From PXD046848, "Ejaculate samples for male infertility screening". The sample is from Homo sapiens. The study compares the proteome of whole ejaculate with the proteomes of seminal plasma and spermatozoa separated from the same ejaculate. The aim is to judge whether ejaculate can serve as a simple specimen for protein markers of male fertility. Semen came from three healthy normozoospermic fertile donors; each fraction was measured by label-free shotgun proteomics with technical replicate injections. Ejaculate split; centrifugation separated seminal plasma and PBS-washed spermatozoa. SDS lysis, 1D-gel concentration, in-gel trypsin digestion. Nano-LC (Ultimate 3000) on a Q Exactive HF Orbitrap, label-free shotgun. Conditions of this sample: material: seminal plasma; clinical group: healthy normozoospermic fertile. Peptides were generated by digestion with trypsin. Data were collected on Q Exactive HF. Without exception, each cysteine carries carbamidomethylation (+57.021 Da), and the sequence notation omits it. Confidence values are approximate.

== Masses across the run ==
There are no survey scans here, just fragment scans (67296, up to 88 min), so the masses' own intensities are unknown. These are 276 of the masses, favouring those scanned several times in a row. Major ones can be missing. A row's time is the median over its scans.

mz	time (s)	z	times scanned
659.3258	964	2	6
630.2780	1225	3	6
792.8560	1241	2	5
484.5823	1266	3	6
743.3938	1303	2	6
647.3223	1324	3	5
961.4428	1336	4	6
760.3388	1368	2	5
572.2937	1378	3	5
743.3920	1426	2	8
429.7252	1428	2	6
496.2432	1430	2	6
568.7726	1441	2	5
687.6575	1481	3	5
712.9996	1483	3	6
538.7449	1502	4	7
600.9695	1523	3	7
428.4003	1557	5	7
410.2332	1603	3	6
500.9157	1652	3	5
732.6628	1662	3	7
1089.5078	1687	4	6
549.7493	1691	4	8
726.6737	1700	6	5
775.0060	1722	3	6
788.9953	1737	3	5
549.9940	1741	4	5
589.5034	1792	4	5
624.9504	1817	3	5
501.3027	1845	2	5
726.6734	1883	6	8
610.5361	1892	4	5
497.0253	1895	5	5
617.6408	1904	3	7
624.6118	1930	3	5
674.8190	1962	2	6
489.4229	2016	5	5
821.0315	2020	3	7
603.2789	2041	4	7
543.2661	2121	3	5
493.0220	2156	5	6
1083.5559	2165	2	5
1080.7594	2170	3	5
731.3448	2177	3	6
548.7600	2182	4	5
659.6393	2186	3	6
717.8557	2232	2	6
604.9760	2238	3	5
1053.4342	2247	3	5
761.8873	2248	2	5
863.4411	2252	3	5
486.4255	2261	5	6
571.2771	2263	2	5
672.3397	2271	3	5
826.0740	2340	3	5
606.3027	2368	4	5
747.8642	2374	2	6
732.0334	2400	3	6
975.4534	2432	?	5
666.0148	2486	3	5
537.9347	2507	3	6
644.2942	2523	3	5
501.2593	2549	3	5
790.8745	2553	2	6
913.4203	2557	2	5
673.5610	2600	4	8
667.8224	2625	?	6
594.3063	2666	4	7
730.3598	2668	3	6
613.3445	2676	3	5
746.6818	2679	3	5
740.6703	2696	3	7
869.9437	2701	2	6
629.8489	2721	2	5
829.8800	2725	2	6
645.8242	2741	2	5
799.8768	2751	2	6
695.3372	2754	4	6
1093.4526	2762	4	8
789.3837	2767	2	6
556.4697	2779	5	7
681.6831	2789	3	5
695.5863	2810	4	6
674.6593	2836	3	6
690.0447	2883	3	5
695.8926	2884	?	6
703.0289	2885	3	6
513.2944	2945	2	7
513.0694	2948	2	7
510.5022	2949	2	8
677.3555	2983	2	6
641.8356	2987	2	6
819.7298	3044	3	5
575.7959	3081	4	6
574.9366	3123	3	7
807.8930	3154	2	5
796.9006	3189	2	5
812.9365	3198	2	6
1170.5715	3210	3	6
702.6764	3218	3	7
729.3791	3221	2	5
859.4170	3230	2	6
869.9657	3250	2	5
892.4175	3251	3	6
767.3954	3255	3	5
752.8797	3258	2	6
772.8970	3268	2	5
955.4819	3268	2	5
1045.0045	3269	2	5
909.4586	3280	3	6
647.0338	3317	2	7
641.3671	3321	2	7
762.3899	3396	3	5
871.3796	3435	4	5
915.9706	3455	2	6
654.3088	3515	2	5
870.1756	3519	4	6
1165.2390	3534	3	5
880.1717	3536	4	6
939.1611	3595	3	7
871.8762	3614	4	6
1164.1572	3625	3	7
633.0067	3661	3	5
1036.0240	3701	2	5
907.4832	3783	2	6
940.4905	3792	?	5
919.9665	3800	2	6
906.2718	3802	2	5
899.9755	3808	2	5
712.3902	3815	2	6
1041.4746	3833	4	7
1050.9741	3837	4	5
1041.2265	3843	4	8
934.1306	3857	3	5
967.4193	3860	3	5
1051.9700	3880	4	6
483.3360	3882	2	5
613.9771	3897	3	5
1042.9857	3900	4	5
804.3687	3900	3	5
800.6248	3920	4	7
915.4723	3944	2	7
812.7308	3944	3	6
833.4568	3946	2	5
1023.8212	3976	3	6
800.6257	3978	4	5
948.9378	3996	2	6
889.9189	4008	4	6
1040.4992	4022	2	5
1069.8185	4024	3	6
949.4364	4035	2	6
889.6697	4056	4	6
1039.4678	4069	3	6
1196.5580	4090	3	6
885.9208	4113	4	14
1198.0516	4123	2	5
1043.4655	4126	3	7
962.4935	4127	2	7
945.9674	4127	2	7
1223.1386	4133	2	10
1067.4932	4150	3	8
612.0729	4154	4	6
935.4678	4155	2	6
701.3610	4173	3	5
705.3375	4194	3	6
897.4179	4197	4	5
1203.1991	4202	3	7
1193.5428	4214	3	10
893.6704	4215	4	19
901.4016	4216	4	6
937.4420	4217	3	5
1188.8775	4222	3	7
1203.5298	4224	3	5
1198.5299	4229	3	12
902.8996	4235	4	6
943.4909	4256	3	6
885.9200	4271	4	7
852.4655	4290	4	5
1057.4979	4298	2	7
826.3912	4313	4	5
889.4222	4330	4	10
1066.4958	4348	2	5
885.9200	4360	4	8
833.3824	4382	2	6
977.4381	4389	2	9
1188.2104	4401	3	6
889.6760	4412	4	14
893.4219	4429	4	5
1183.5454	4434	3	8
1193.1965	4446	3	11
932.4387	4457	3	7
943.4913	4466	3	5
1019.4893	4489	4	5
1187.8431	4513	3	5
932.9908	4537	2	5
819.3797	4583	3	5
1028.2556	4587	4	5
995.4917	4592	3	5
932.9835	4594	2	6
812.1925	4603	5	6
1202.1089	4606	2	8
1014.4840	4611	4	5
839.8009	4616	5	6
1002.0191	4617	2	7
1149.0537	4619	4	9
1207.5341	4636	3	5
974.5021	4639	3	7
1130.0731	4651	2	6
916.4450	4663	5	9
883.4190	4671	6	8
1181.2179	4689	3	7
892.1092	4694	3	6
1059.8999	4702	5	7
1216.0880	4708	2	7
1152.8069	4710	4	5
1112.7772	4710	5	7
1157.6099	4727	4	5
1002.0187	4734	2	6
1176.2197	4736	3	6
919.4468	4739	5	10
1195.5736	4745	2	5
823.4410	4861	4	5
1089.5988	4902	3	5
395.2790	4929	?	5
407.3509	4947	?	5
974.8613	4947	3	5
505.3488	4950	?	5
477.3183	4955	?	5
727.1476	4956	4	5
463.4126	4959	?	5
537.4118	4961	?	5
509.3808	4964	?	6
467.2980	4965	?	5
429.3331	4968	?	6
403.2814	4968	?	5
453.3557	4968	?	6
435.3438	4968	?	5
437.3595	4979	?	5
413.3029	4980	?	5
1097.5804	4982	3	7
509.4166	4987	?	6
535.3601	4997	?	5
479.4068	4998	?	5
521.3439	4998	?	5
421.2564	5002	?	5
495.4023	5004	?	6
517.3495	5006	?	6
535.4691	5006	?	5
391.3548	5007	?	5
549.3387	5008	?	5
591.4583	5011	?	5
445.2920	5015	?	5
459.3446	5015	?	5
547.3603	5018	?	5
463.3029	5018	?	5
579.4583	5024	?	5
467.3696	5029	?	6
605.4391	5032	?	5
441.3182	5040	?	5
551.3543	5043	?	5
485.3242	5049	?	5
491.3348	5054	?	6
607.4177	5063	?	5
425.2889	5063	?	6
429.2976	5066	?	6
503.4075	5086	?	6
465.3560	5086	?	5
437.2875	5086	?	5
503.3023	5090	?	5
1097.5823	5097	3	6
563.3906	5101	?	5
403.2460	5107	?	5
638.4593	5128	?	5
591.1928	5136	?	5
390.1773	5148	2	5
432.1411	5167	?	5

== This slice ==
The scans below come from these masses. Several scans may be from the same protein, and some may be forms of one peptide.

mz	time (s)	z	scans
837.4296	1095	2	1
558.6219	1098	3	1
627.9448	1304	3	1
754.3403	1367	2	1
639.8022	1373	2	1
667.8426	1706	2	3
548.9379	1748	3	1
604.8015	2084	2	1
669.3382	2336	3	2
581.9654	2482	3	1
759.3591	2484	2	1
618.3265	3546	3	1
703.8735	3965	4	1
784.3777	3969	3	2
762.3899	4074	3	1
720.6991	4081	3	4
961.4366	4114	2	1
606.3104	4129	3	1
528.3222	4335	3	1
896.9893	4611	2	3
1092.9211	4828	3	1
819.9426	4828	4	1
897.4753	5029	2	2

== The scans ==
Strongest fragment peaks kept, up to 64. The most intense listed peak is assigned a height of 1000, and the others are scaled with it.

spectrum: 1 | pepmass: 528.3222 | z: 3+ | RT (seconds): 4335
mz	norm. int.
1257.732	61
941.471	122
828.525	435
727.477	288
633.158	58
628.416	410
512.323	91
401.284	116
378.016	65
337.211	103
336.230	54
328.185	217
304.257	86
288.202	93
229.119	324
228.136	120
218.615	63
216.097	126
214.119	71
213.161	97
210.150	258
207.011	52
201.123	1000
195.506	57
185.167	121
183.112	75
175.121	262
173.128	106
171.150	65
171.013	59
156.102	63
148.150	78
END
Peak annotations: a2 at 201.123 | y7 at 828.525 | y5 at 628.416 | b2 at 229.119 | y6 at 727.477 | y1 at 175.121 | b3 at 328.185 | internal TN at 216.097 | y3 at 401.284 | internal IV at 213.161 | y2 at 288.202 | y4-NH3 at 512.323 | internal NV at 214.119
Candidates, best first:
  DIVLTNVTVVQLLR (secure, 99%)

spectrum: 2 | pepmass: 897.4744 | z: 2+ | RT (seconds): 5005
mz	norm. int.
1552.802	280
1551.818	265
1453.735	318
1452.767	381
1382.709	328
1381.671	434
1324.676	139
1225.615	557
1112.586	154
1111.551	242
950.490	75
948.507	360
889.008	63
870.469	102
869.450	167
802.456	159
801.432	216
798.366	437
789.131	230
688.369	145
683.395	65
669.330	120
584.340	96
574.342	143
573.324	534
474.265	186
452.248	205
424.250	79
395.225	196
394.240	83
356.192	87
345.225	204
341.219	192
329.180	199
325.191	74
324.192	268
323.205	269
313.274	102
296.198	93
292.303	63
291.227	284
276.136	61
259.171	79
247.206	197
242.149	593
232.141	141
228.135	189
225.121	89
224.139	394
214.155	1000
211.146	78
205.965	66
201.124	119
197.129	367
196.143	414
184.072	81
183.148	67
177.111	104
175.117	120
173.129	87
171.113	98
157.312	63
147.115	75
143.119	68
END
Peak annotations: none made
Candidates, best first: unknown

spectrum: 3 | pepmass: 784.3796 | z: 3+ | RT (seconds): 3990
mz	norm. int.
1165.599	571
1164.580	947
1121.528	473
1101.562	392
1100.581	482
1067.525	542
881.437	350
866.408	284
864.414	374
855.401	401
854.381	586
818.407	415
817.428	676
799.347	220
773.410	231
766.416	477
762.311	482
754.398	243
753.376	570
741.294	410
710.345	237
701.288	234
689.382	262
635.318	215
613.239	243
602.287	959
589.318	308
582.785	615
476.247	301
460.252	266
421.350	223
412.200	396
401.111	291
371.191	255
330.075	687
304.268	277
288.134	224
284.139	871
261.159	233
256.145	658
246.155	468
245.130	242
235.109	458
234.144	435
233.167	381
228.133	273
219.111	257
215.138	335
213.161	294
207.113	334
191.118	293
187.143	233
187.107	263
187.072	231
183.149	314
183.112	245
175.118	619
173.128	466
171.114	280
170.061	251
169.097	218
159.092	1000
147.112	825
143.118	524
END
Peak annotations: immonium W at 159.092 | y10 at 1164.580 | y1 at 147.112 | y10++ at 582.785 | b7 at 854.381 | y7 at 753.376 | y9 at 1067.525 | y2 at 234.144 | b6 at 741.294 | y8-NH3 at 864.414 | y8 at 881.437 | internal SFQI at 476.247 | a2 at 191.118 | y7-CH4SO at 689.382 | b2 at 219.111 | b5 at 613.239
Candidates, best first:
  AFCSFQIYAVPWQGTM(+15.99)TLSK (secure, 99%)

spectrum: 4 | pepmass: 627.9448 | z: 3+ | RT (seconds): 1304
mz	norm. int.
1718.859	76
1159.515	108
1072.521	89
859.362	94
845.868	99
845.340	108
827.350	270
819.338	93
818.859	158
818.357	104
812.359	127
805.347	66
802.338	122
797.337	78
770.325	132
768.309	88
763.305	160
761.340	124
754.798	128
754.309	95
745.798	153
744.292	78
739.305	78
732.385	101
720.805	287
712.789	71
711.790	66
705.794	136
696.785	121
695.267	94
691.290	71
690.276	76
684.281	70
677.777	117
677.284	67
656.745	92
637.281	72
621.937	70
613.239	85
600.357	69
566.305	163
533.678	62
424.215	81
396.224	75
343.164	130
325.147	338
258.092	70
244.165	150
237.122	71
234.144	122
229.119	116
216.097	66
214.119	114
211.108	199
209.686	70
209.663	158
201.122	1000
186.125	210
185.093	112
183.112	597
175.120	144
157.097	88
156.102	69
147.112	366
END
Peak annotations: none made
Candidates, best first: no reliable match

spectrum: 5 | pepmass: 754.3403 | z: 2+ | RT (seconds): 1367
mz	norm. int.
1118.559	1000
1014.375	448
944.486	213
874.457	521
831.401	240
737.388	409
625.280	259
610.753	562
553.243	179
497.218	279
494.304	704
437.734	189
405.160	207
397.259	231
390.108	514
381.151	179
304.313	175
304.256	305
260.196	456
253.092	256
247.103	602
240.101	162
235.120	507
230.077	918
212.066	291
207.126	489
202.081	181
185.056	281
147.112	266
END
Peak annotations: y9 at 1118.559 | b2 at 230.077 | y4 at 494.304 | y7 at 874.457 | b3 at 390.108 | internal PH at 235.120 | internal PH-CO at 207.126 | y2 at 260.196 | b8 at 1014.375 | y6 at 737.388 | b2-H2O at 212.066 | y1 at 147.112 | internal HD at 253.092 | y3 at 397.259 | internal CPF at 405.160 | y7++ at 437.734 | a2 at 202.081 | internal HDQ at 381.151
Candidates, best first:
  DNCPFHDQPHLK (secure, 99%)

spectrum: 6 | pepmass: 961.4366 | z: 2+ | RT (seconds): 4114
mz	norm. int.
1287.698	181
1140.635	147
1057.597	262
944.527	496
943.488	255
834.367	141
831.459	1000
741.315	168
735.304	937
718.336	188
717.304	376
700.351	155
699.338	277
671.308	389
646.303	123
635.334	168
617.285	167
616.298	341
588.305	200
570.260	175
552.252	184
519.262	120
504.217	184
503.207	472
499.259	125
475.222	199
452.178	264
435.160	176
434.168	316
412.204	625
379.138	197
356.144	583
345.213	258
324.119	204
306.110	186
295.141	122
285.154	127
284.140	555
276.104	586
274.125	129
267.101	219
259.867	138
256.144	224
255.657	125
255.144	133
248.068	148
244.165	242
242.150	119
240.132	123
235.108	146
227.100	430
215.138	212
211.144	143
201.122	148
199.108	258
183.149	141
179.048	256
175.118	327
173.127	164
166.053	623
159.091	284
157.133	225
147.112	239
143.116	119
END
Peak annotations: y6 at 735.304 | y1 at 166.053 | y6-CH4SO at 671.308 | y6-H2O at 717.304 | y4-H2O at 434.168 | immonium W at 159.091 | y4 at 452.178 | y2 at 267.101 | y3 at 324.119 | b3 at 379.138 | y3-H2O at 306.110 | y4-NH3 at 435.160 | internal PWQGT at 570.260 | b6 at 741.315 | y7 at 834.367
Candidates, best first:
  AFCSFQIYAVPWQGTM(+15.99) (secure, 99%)

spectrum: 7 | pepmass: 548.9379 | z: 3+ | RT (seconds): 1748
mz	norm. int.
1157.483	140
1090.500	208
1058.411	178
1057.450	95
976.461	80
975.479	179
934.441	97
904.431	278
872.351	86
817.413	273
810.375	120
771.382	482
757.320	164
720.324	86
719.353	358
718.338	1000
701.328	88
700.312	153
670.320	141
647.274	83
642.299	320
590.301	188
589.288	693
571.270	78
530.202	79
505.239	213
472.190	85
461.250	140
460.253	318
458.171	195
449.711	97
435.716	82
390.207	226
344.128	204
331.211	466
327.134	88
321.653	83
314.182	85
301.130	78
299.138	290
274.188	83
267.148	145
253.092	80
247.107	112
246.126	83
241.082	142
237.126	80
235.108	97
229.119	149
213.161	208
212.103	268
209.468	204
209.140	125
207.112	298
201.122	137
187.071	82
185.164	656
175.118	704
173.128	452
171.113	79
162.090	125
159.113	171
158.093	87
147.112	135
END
Peak annotations: y6 at 718.338 | y1 at 175.118 | y5 at 589.288 | a2 at 185.164 | y3 at 331.211 | y4 at 460.253 | y8 at 904.431 | y7 at 817.413 | internal GGP at 212.103 | b2 at 213.161 | y10 at 1090.500 | internal PMD at 344.128 | y9 at 975.479 | internal VE at 229.119 | b7 at 670.320 | internal VE-CO at 201.122 | b9-H2O at 810.375 | y1-NH3 at 158.093 | y3-NH3 at 314.182 | y2 at 274.188 | internal DA at 187.071
Candidates, best first:
  LVGGPMDASVEEEGVR (probable, 90%)

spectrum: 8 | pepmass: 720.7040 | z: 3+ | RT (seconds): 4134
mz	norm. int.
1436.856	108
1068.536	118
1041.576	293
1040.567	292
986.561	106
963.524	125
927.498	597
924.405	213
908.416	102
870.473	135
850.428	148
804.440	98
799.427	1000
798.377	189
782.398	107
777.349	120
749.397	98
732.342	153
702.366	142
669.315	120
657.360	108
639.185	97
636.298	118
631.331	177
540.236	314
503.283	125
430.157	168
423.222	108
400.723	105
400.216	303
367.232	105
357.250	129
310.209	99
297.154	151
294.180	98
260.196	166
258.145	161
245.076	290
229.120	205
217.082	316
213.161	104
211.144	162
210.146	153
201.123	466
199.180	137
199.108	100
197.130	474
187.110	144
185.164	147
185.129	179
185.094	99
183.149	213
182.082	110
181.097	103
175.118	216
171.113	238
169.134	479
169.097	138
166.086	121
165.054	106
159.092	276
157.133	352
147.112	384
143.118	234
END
Peak annotations: y7 at 799.427 | y9 at 927.498 | y1 at 147.112 | a2 at 217.082 | internal PAQNE at 540.236 | y7++ at 400.216 | y10 isotope at 1041.576 | y10 at 1040.567 | b2 at 245.076 | b8 at 924.405 | y5 at 631.331 | b4 at 430.157 | y2 at 260.196 | internal PAQ at 297.154 | y6 at 702.366 | y8 at 870.473 | y4 at 503.283 | b7 at 777.349 | y7-NH3 at 782.398 | internal PVIG at 367.232 | internal PVI at 310.209
Candidates, best first:
  DEQGFSLFPVIGAPAQNEIK (secure, 99%)

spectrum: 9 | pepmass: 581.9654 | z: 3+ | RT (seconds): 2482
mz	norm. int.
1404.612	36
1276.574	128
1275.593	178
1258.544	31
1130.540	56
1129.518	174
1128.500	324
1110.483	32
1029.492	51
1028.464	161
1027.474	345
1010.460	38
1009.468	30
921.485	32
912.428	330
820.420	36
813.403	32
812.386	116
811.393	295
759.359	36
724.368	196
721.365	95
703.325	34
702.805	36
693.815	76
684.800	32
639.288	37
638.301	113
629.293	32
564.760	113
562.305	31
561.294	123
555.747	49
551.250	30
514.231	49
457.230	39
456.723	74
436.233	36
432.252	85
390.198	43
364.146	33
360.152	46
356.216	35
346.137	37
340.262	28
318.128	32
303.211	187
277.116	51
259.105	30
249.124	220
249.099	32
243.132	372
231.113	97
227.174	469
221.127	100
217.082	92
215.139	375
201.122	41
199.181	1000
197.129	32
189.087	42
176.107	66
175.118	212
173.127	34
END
Peak annotations: a2 at 199.181 | b2 at 227.174 | internal LE-CO at 215.139 | internal LE at 243.132 | y8 at 1027.474 | y7 at 912.428 | y9 at 1128.500 | y6 at 811.393 | internal FT at 249.124 | y1 at 175.118 | y5 at 724.368 | y2 at 303.211 | y10 at 1275.593 | y4 at 561.294 | y9++ at 564.760 | y10++ at 638.301 | internal FT-CO at 221.127 | internal FT-H2O at 231.113 | internal TD at 217.082 | y3 at 432.252 | y11-H2O++ at 693.815 | y7++ at 456.723 | internal EF at 277.116 | y8++ at 514.231 | y9-H2O++ at 555.747 | internal LEF at 390.198 | internal TS at 189.087 | y8-NH3 at 1010.460 | internal FTD-H2O at 346.137 | y11++ at 702.805 | y11 at 1404.612 | y12++ at 759.359 | internal LLE at 356.216 | internal FTD at 364.146 | y10-H2O++ at 629.293 | y9-H2O at 1110.483 | internal TDT at 318.128 | y10-NH3 at 1258.544 | y8-H2O at 1009.468 | internal EF-H2O at 259.105 | b3 at 340.262
Candidates, best first:
  LLLEFTDTSYEEKR (secure, 99%)

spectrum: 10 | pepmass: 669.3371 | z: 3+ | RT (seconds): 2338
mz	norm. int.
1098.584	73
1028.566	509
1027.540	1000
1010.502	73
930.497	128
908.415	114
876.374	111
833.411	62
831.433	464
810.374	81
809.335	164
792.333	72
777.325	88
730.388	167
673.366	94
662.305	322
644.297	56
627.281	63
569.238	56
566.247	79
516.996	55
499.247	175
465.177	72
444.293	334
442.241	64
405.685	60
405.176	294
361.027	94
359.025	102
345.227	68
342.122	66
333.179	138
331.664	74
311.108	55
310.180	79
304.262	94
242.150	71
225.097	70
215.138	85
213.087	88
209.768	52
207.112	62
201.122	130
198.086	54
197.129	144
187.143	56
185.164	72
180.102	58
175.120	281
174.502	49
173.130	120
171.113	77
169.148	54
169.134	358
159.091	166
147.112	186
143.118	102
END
Peak annotations: y10 at 1027.540 | y8 at 831.433 | internal PV-CO at 169.134 | y4 at 444.293 | b6 at 662.305 | y1 at 175.120 | b5 at 499.247 | y7 at 730.388 | b7 at 809.335 | internal PV at 197.129 | internal SI at 201.122 | y9 at 930.497 | internal SI-CO at 173.130 | b8 at 908.415 | internal VA-CO at 143.118 | y6 at 673.366 | internal VA at 171.113 | y11 at 1098.584 | b7-NH3 at 792.333 | y3 at 345.227 | b6-H2O at 644.297
Candidates, best first:
  PSSINYM(+15.99)VAPVTGNDVGIR (secure, 99%)

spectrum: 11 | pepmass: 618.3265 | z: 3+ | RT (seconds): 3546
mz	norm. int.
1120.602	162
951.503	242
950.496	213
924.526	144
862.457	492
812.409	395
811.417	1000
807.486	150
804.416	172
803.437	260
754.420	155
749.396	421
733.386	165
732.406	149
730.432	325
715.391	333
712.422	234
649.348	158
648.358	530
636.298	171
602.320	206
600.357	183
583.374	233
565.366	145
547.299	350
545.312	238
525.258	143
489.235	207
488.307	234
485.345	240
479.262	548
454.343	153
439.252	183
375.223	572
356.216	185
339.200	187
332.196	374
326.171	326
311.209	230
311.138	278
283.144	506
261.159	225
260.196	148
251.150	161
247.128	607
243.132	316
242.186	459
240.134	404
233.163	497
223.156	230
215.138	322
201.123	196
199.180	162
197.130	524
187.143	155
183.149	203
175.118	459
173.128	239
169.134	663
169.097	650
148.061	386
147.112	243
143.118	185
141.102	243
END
Peak annotations: y6 at 811.417 | a2 at 233.163 | y1 at 175.118 | y4 at 547.299 | b2 at 261.159
Candidates, best first:
  FLPAAVADSGIYTCIVR (probable, 90%)

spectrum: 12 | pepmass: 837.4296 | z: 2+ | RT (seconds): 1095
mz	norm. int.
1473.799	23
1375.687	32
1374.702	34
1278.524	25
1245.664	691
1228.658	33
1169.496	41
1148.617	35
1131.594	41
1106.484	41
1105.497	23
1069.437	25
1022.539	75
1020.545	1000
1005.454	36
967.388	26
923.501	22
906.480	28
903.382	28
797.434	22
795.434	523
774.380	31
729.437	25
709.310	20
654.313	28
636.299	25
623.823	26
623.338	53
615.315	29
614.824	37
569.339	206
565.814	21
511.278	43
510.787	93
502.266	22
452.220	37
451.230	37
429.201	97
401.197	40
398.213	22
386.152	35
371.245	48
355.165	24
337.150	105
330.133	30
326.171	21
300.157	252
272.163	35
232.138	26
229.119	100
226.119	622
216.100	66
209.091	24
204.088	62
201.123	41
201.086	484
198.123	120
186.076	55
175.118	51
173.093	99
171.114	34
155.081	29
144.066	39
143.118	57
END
Peak annotations: y9 at 1020.545 | y11 at 1245.664 | internal PQ at 226.119 | y7 at 795.434 | b2 at 201.086 | b3 at 300.157 | y5 at 569.339 | internal PQ-CO at 198.123 | internal EPQ-H2O at 337.150 | internal EV at 229.119 | a2 at 173.093 | b4 at 429.201 | y9++ at 510.787 | y11++ at 623.338 | y1 at 175.118 | y3 at 371.245 | y10-NH3 at 1131.594 | internal EV-CO at 201.123 | internal PQPQ at 451.230 | y11-NH3++ at 614.824 | internal EPQP at 452.220 | a3 at 272.163 | y10 at 1148.617 | y12 at 1374.702 | y11-NH3 at 1228.658 | y8-NH3 at 906.480 | b6 at 654.313 | b6-H2O at 636.299 | internal EPQ at 355.165 | y13 at 1473.799 | b10 at 1105.497 | y8 at 923.501 | y9-NH3++ at 502.266 | y10-H2O++ at 565.814 | internal VEP at 326.171
Candidates, best first:
  AEVEPQPQPEPTPVR (secure, 99%)

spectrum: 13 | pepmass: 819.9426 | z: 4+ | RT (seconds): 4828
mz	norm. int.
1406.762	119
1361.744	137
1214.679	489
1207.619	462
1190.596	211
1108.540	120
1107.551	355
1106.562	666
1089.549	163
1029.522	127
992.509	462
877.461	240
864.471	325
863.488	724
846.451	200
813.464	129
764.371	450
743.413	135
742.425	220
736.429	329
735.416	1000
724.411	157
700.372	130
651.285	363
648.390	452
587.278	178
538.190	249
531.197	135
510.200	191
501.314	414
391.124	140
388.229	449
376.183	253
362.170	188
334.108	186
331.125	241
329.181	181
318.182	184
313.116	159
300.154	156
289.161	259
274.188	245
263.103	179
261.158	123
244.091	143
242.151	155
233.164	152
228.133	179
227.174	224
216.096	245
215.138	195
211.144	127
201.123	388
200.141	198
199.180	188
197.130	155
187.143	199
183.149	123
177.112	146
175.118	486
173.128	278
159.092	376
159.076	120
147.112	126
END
Peak annotations: y10 at 1214.679 | b3 at 331.125 | y3++ at 187.143 | b3-H2O at 313.116 | y11 at 1361.744 | y1 at 147.112
Candidates, best first:
  DSQIADILSTSGTVVTITIM(+15.99)PAFIFEHIIK (uncertain, 60%)
Probably co-isolated: DAM(+15.99)GFLLLFDLTNEQSFLNVR/3 at m/z 820.42, with y1 at 175.118 | y2 at 274.188 | b3 at 334.108 | y3 at 388.229 | b4 at 391.124 | y4 at 501.314 | y6 at 735.416 | y8 at 992.509 | y9 at 1106.562

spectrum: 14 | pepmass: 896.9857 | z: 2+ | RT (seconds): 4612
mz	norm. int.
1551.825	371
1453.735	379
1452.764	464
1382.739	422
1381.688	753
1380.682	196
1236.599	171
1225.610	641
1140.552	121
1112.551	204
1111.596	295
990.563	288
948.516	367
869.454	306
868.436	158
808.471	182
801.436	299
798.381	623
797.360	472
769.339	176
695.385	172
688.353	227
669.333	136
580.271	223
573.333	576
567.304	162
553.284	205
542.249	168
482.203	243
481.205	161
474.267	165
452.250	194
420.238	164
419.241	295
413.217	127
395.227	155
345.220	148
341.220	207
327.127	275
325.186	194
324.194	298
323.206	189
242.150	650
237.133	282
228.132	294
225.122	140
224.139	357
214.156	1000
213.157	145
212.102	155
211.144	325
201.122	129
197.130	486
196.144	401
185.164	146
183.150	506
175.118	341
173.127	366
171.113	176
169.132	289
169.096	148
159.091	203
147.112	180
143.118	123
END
Peak annotations: a2 at 214.156 | y12 at 1381.688 | b2 at 242.150 | y10 at 1225.610 | y5 at 573.333 | y13 at 1452.764 | y14 at 1551.825 | y8 at 948.516 | b2-H2O at 224.139 | y1 at 175.118 | y7 at 801.436 | b3-NH3 at 324.194 | y9 at 1111.596 | internal VAG at 228.132 | y6 at 688.353 | b3 at 341.220 | b5-NH3 at 452.250 | b3-H2O at 323.206 | internal VA at 171.113 | y4 at 474.267 | b4-NH3 at 395.227 | y3 at 345.220 | b2-NH3 at 225.122 | internal VA-CO at 143.118
Candidates, best first:
  QIVAGVNYFLDVELGR (secure, 99%)

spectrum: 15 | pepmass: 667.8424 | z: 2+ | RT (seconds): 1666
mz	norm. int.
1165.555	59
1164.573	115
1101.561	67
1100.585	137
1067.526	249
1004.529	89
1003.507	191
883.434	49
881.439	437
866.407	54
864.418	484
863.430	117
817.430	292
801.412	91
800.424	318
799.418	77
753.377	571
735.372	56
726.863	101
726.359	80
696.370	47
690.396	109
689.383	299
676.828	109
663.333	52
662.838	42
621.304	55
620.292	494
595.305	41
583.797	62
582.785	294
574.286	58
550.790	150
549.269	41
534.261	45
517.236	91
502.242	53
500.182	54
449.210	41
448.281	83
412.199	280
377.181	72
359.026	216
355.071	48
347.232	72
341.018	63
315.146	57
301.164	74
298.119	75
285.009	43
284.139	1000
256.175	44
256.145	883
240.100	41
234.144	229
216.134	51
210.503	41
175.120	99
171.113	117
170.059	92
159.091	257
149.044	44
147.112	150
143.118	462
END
Relative to scan 3, the neutral mass is about 1016.45 Da lighter. Shared peaks include scan 3's y1, y2, y7, y8, y9, y10 and y10++.
Peak annotations: y7 at 753.377 | y8-NH3 at 864.418 | a2 at 143.118 | y8 at 881.439 | y7-CH4SO at 689.383 | y10++ at 582.785 | internal PWQ at 412.199 | immonium W at 159.091 | y9 at 1067.526 | y2 at 234.144 | y10-CH4SO++ at 550.790 | y1 at 147.112 | b2 at 171.113 | y8-H2O at 863.430 | y10 at 1164.573 | y4 at 448.281 | y3 at 347.232 | b10 at 1101.561 | y10-NH3++ at 574.286 | y7-H2O at 735.372 | b6-H2O at 621.304 | y2-H2O at 216.134 | y6 at 696.370 | y9++ at 534.261 | y5 at 595.305 | internal M(+15.99)TLS at 449.210
Candidates, best first:
  AVPWQGTM(+15.99)TLSK (secure, 99%)

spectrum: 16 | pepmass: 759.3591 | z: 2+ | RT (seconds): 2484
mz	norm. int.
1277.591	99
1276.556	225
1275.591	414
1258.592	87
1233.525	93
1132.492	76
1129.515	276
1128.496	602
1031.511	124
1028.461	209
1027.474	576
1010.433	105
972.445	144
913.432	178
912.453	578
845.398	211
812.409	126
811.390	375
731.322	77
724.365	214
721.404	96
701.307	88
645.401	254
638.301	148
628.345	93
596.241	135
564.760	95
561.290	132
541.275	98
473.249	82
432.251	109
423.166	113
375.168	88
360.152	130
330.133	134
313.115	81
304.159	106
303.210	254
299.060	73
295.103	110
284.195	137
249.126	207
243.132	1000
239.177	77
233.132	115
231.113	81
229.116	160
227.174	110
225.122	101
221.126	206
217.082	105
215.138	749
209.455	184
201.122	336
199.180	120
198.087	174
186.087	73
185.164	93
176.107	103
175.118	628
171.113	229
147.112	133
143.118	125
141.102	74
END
Against scan 9, the neutral mass is about 226.17 Da lighter. Recurring here: that scan's y4, y5, y6, y8, y9, y9++, y10 and y10++.
Peak annotations: b2 at 243.132 | a2 at 215.138 | y1 at 175.118 | y9 at 1128.496 | y7 at 912.453 | y8 at 1027.474 | y10 at 1275.591 | y6 at 811.390 | y2 at 303.210 | y5 at 724.365 | y10++ at 638.301 | y4 at 561.290 | y3 at 432.251 | internal TD at 217.082 | y8-NH3 at 1010.433 | b2-H2O at 225.122 | y9++ at 564.760
Candidates, best first:
  LEFTDTSYEEKR (secure, 99%)

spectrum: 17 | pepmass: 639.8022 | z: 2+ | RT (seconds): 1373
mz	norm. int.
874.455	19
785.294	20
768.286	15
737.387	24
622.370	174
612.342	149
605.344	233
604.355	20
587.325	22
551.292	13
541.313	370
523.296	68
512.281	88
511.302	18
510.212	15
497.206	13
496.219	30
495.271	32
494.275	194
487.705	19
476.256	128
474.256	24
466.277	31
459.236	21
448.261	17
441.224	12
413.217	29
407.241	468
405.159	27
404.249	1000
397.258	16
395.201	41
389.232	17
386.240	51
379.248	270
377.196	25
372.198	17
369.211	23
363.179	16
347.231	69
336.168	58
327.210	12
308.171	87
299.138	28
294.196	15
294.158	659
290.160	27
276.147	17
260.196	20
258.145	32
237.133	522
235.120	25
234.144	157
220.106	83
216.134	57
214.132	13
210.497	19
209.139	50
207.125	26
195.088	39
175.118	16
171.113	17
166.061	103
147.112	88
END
Against scan 5, this peptide measures about 229.08 Da lighter. The peaks in common include that scan's y1, y2, y3, y6 and y7. Shifted by that mass: that scan's b8 to 785.294 (b6 here).
Peak annotations: y3-H2O at 379.248 | y5-NH3 at 605.344 | y5 at 622.370 | y1 at 147.112 | b3 at 405.159 | y6 at 737.387 | b6 at 785.294 | y2 at 260.196 | y7 at 874.455 | y3 at 397.258 | b6-NH3 at 768.286 | b8++ at 510.212
Candidates, best first:
  CPFHDQPHLK (favoured, 80%)

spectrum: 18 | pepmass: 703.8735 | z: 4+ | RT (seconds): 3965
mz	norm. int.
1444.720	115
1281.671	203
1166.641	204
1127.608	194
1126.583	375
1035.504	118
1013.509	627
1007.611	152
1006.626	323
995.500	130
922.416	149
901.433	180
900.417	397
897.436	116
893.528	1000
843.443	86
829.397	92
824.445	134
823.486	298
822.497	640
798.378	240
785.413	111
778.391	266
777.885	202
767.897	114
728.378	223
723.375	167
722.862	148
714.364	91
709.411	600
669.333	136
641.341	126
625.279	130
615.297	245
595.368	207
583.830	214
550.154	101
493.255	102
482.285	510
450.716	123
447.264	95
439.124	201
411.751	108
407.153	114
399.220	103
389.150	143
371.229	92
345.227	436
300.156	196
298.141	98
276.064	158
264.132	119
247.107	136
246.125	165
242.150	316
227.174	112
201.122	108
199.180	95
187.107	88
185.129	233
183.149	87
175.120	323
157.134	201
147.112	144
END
Peak annotations: y8 at 893.528 | y7 at 822.497 | b9 at 1013.509 | y6 at 709.411 | y4 at 482.285 | y3 at 345.227 | b8 at 900.417 | b10 at 1126.583 | y9 at 1006.626 | y1 at 175.120 | internal LQ at 242.150 | y13-NH3++ at 778.391 | b2 at 185.129 | y10++ at 583.830 | y5 at 595.368 | y10 at 1166.641 | y11 at 1281.671 | y13-H2O++ at 777.885 | a2 at 157.134 | b3 at 300.156 | internal DC at 276.064 | y12++ at 722.862 | internal DCL at 389.150 | b17++ at 995.500 | y11++ at 641.341 | b8++ at 450.716 | y12 at 1444.720 | internal QYD at 407.153 | internal LL at 227.174 | b7 at 785.413 | y7++ at 411.751 | b4 at 399.220 | internal LL-CO at 199.180 | y8++ at 447.264 | a4 at 371.229 | y12-NH3++ at 714.364 | y14++ at 843.443
Candidates, best first:
  IADVKEEDLLLQYDCLALNLHGLR selected as M+1 (secure, 99%)

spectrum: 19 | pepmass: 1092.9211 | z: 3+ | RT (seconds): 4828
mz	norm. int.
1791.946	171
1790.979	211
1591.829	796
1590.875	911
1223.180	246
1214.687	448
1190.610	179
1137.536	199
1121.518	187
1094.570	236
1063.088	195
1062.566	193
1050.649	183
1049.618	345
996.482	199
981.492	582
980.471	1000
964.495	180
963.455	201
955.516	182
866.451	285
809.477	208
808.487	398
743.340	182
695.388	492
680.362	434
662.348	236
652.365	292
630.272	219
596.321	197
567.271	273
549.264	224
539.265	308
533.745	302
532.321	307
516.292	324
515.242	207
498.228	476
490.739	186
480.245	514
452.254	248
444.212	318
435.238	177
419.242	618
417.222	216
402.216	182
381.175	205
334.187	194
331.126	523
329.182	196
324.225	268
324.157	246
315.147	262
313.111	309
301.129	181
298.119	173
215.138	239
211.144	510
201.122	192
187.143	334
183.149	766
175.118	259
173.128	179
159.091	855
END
Peak annotations: b3 at 331.126 | b5-NH3 at 498.228 | y10 at 1214.687 | y3++ at 187.143 | b4 at 444.212 | b3-H2O at 313.111 | b6 at 630.272 | b5 at 515.242
Candidates, best first:
  DSQIADILSTSGTVVTITIM(+15.99)PAFIFEHIIK (uncertain, 60%)

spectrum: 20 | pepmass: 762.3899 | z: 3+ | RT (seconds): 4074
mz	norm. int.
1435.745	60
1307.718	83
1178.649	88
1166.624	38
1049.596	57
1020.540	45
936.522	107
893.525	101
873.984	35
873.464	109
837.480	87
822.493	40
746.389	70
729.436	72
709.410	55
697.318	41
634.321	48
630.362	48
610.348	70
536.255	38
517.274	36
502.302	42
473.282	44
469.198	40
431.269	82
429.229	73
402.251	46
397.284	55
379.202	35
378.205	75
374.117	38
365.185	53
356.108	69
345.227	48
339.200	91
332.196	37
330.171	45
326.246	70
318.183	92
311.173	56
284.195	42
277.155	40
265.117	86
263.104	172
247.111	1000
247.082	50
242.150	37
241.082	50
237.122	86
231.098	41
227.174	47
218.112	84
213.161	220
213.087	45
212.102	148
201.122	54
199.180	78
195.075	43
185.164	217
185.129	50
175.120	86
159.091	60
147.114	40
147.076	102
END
Peak annotations: y8 at 893.525 | y1 at 175.120 | b3-H2O at 356.108 | y6 at 709.410 | b2-H2O at 241.082 | y3 at 345.227 | a2 at 231.098 | b4-H2O at 469.198 | y7 at 822.493 | y10 at 1166.624 | b3 at 374.117
Candidates, best first:
  EEDLLLQYDCLALNLHGLR (probable, 90%)

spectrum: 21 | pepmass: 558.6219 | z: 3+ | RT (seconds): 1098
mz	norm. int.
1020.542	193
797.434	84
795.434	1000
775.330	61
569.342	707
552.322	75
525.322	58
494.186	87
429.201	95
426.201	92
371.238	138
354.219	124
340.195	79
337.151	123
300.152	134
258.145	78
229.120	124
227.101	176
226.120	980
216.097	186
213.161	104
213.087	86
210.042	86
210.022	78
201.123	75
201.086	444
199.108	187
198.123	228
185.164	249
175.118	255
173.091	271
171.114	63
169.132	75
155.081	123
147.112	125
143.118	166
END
The same neutral mass as scan 12, in a different charge state and at about the same time. Shared peaks include scan 12's b2, b3, b4, y1, y3, y5, y7 and y9.
Peak annotations: y7 at 795.434 | y5 at 569.342 | b2 at 201.086 | a2 at 173.091 | y1 at 175.118 | y9 at 1020.542 | internal PT at 199.108 | internal EP at 227.101 | y3 at 371.238 | b3 at 300.152 | b4 at 429.201 | internal PT-CO at 171.114
Candidates, best first:
  AEVEPQPQPEPTPVR (secure, 99%)

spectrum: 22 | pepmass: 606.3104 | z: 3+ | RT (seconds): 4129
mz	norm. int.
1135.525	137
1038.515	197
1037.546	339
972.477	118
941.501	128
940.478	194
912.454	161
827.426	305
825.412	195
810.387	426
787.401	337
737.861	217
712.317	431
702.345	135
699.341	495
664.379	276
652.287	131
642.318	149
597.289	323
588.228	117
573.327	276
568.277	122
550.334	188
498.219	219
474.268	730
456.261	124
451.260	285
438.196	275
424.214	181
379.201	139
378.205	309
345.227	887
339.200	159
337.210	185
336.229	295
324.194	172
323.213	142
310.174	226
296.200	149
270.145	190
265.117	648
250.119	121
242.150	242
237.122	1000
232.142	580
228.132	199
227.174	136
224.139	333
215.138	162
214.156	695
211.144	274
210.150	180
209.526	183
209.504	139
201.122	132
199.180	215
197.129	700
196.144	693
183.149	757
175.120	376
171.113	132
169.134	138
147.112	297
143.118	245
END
Relative to scan 14, the neutral mass is about 23.95 Da heavier. Recurring here: scan 14's b2, y1, y3, y4 and y5. Moved by the same mass: scan 14's y6 to 712.317, y8 to 972.477, y9 to 1135.525.
Peak annotations: y3 at 345.227 | y4 at 474.268 | a2 at 214.156 | y2 at 232.142 | y6 at 712.317 | y1 at 175.120 | b2-H2O at 224.139 | b8-H2O at 827.426 | b5-H2O at 451.260 | b7-H2O at 664.379 | y5 at 573.327 | b2 at 242.150 | y7 at 825.412 | b6-H2O at 550.334 | b3-NH3 at 324.194 | b3-H2O at 323.213 | y9 at 1135.525 | y4-H2O at 456.261 | y9++ at 568.277 | y8 at 972.477
Candidates, best first:
  QIVAGVNYFLDVELGR + an aluminium ion in place of three protons (+23.958 Da) (site open) (probable, 90%)

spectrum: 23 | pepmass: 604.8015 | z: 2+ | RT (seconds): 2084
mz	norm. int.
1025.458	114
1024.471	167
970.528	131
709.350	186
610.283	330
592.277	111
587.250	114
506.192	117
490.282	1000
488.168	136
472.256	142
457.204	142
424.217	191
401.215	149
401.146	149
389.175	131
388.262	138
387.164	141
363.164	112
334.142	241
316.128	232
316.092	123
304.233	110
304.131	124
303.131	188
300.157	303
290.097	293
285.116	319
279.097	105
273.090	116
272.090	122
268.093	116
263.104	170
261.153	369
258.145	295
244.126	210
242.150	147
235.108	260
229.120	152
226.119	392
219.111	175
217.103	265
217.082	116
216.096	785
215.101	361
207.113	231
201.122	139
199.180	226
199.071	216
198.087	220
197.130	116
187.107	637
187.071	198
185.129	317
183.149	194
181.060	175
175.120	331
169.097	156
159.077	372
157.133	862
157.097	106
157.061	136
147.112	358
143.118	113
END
Peak annotations: none made
Candidates, best first: no reliable match

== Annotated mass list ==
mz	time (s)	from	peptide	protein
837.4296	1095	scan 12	AEVEPQPQPEPTPVR	GAPDHS
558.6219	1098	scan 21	AEVEPQPQPEPTPVR	GAPDHS
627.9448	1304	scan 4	unassigned	-
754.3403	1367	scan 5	DNCPFHDQPHLK	CST3
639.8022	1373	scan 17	CPFHDQPHLK (uncertain)	CST3, if the peptide is right
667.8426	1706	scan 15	AVPWQGTM(+15.99)TLSK	CST3
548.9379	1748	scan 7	LVGGPMDASVEEEGVR	CST3
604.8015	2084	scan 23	unassigned	-
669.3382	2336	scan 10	PSSINYM(+15.99)VAPVTGNDVGIR	SDCBP
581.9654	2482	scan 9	LLLEFTDTSYEEKR	GSTM3
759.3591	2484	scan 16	LEFTDTSYEEKR	GSTM3
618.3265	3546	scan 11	FLPAAVADSGIYTCIVR	IL1RL1
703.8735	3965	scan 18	IADVKEEDLLLQYDCLALNLHGLR selected as M+1	IL1RL1
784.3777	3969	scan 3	AFCSFQIYAVPWQGTM(+15.99)TLSK	CST3
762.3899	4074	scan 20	EEDLLLQYDCLALNLHGLR	IL1RL1
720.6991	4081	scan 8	DEQGFSLFPVIGAPAQNEIK	IL1RL1
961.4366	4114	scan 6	AFCSFQIYAVPWQGTM(+15.99)	CST3
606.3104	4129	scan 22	QIVAGVNYFLDVELGR with an aluminium ion in place of three protons (+23.958 Da) (unlocalised)	CST3
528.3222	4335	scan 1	DIVLTNVTVVQLLR	GAPDHS
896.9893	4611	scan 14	QIVAGVNYFLDVELGR	CST3
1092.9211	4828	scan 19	DSQIADILSTSGTVVTITIM(+15.99)PAFIFEHIIK (uncertain)	SDCBP, if the peptide is right
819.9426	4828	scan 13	DSQIADILSTSGTVVTITIM(+15.99)PAFIFEHIIK (uncertain)	SDCBP, if the peptide is right
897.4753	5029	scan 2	unassigned	-

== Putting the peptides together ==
- Scans 1, 12 and 21: 2 peptides of Glyceraldehyde-3-phosphate dehydrogenase, testis-specific (GAPDHS, O14556). These scans cover residues 5-18 and 34-48 of its 408 residues.
- Scans 3, 5, 6, 7, 14, 15 and 22: 6 peptides of Cystatin-C (CST3, P01034). These scans cover residues 35-50, 81-96, 107-118 and 121-140 of its 146 residues. Scan 17 may belong here too.
- Scans 8, 11, 18 and 20: 4 peptides of Interleukin-1 receptor-like 1 (IL1RL1, Q01638). These scans cover residues 74-90, 204-223 and 289-312 of its 556 residues.
- Scans 9 and 16: 2 peptides of Glutathione S-transferase Mu 3 (GSTM3, P21266). These scans cover residues 23-36 of its 225 residues.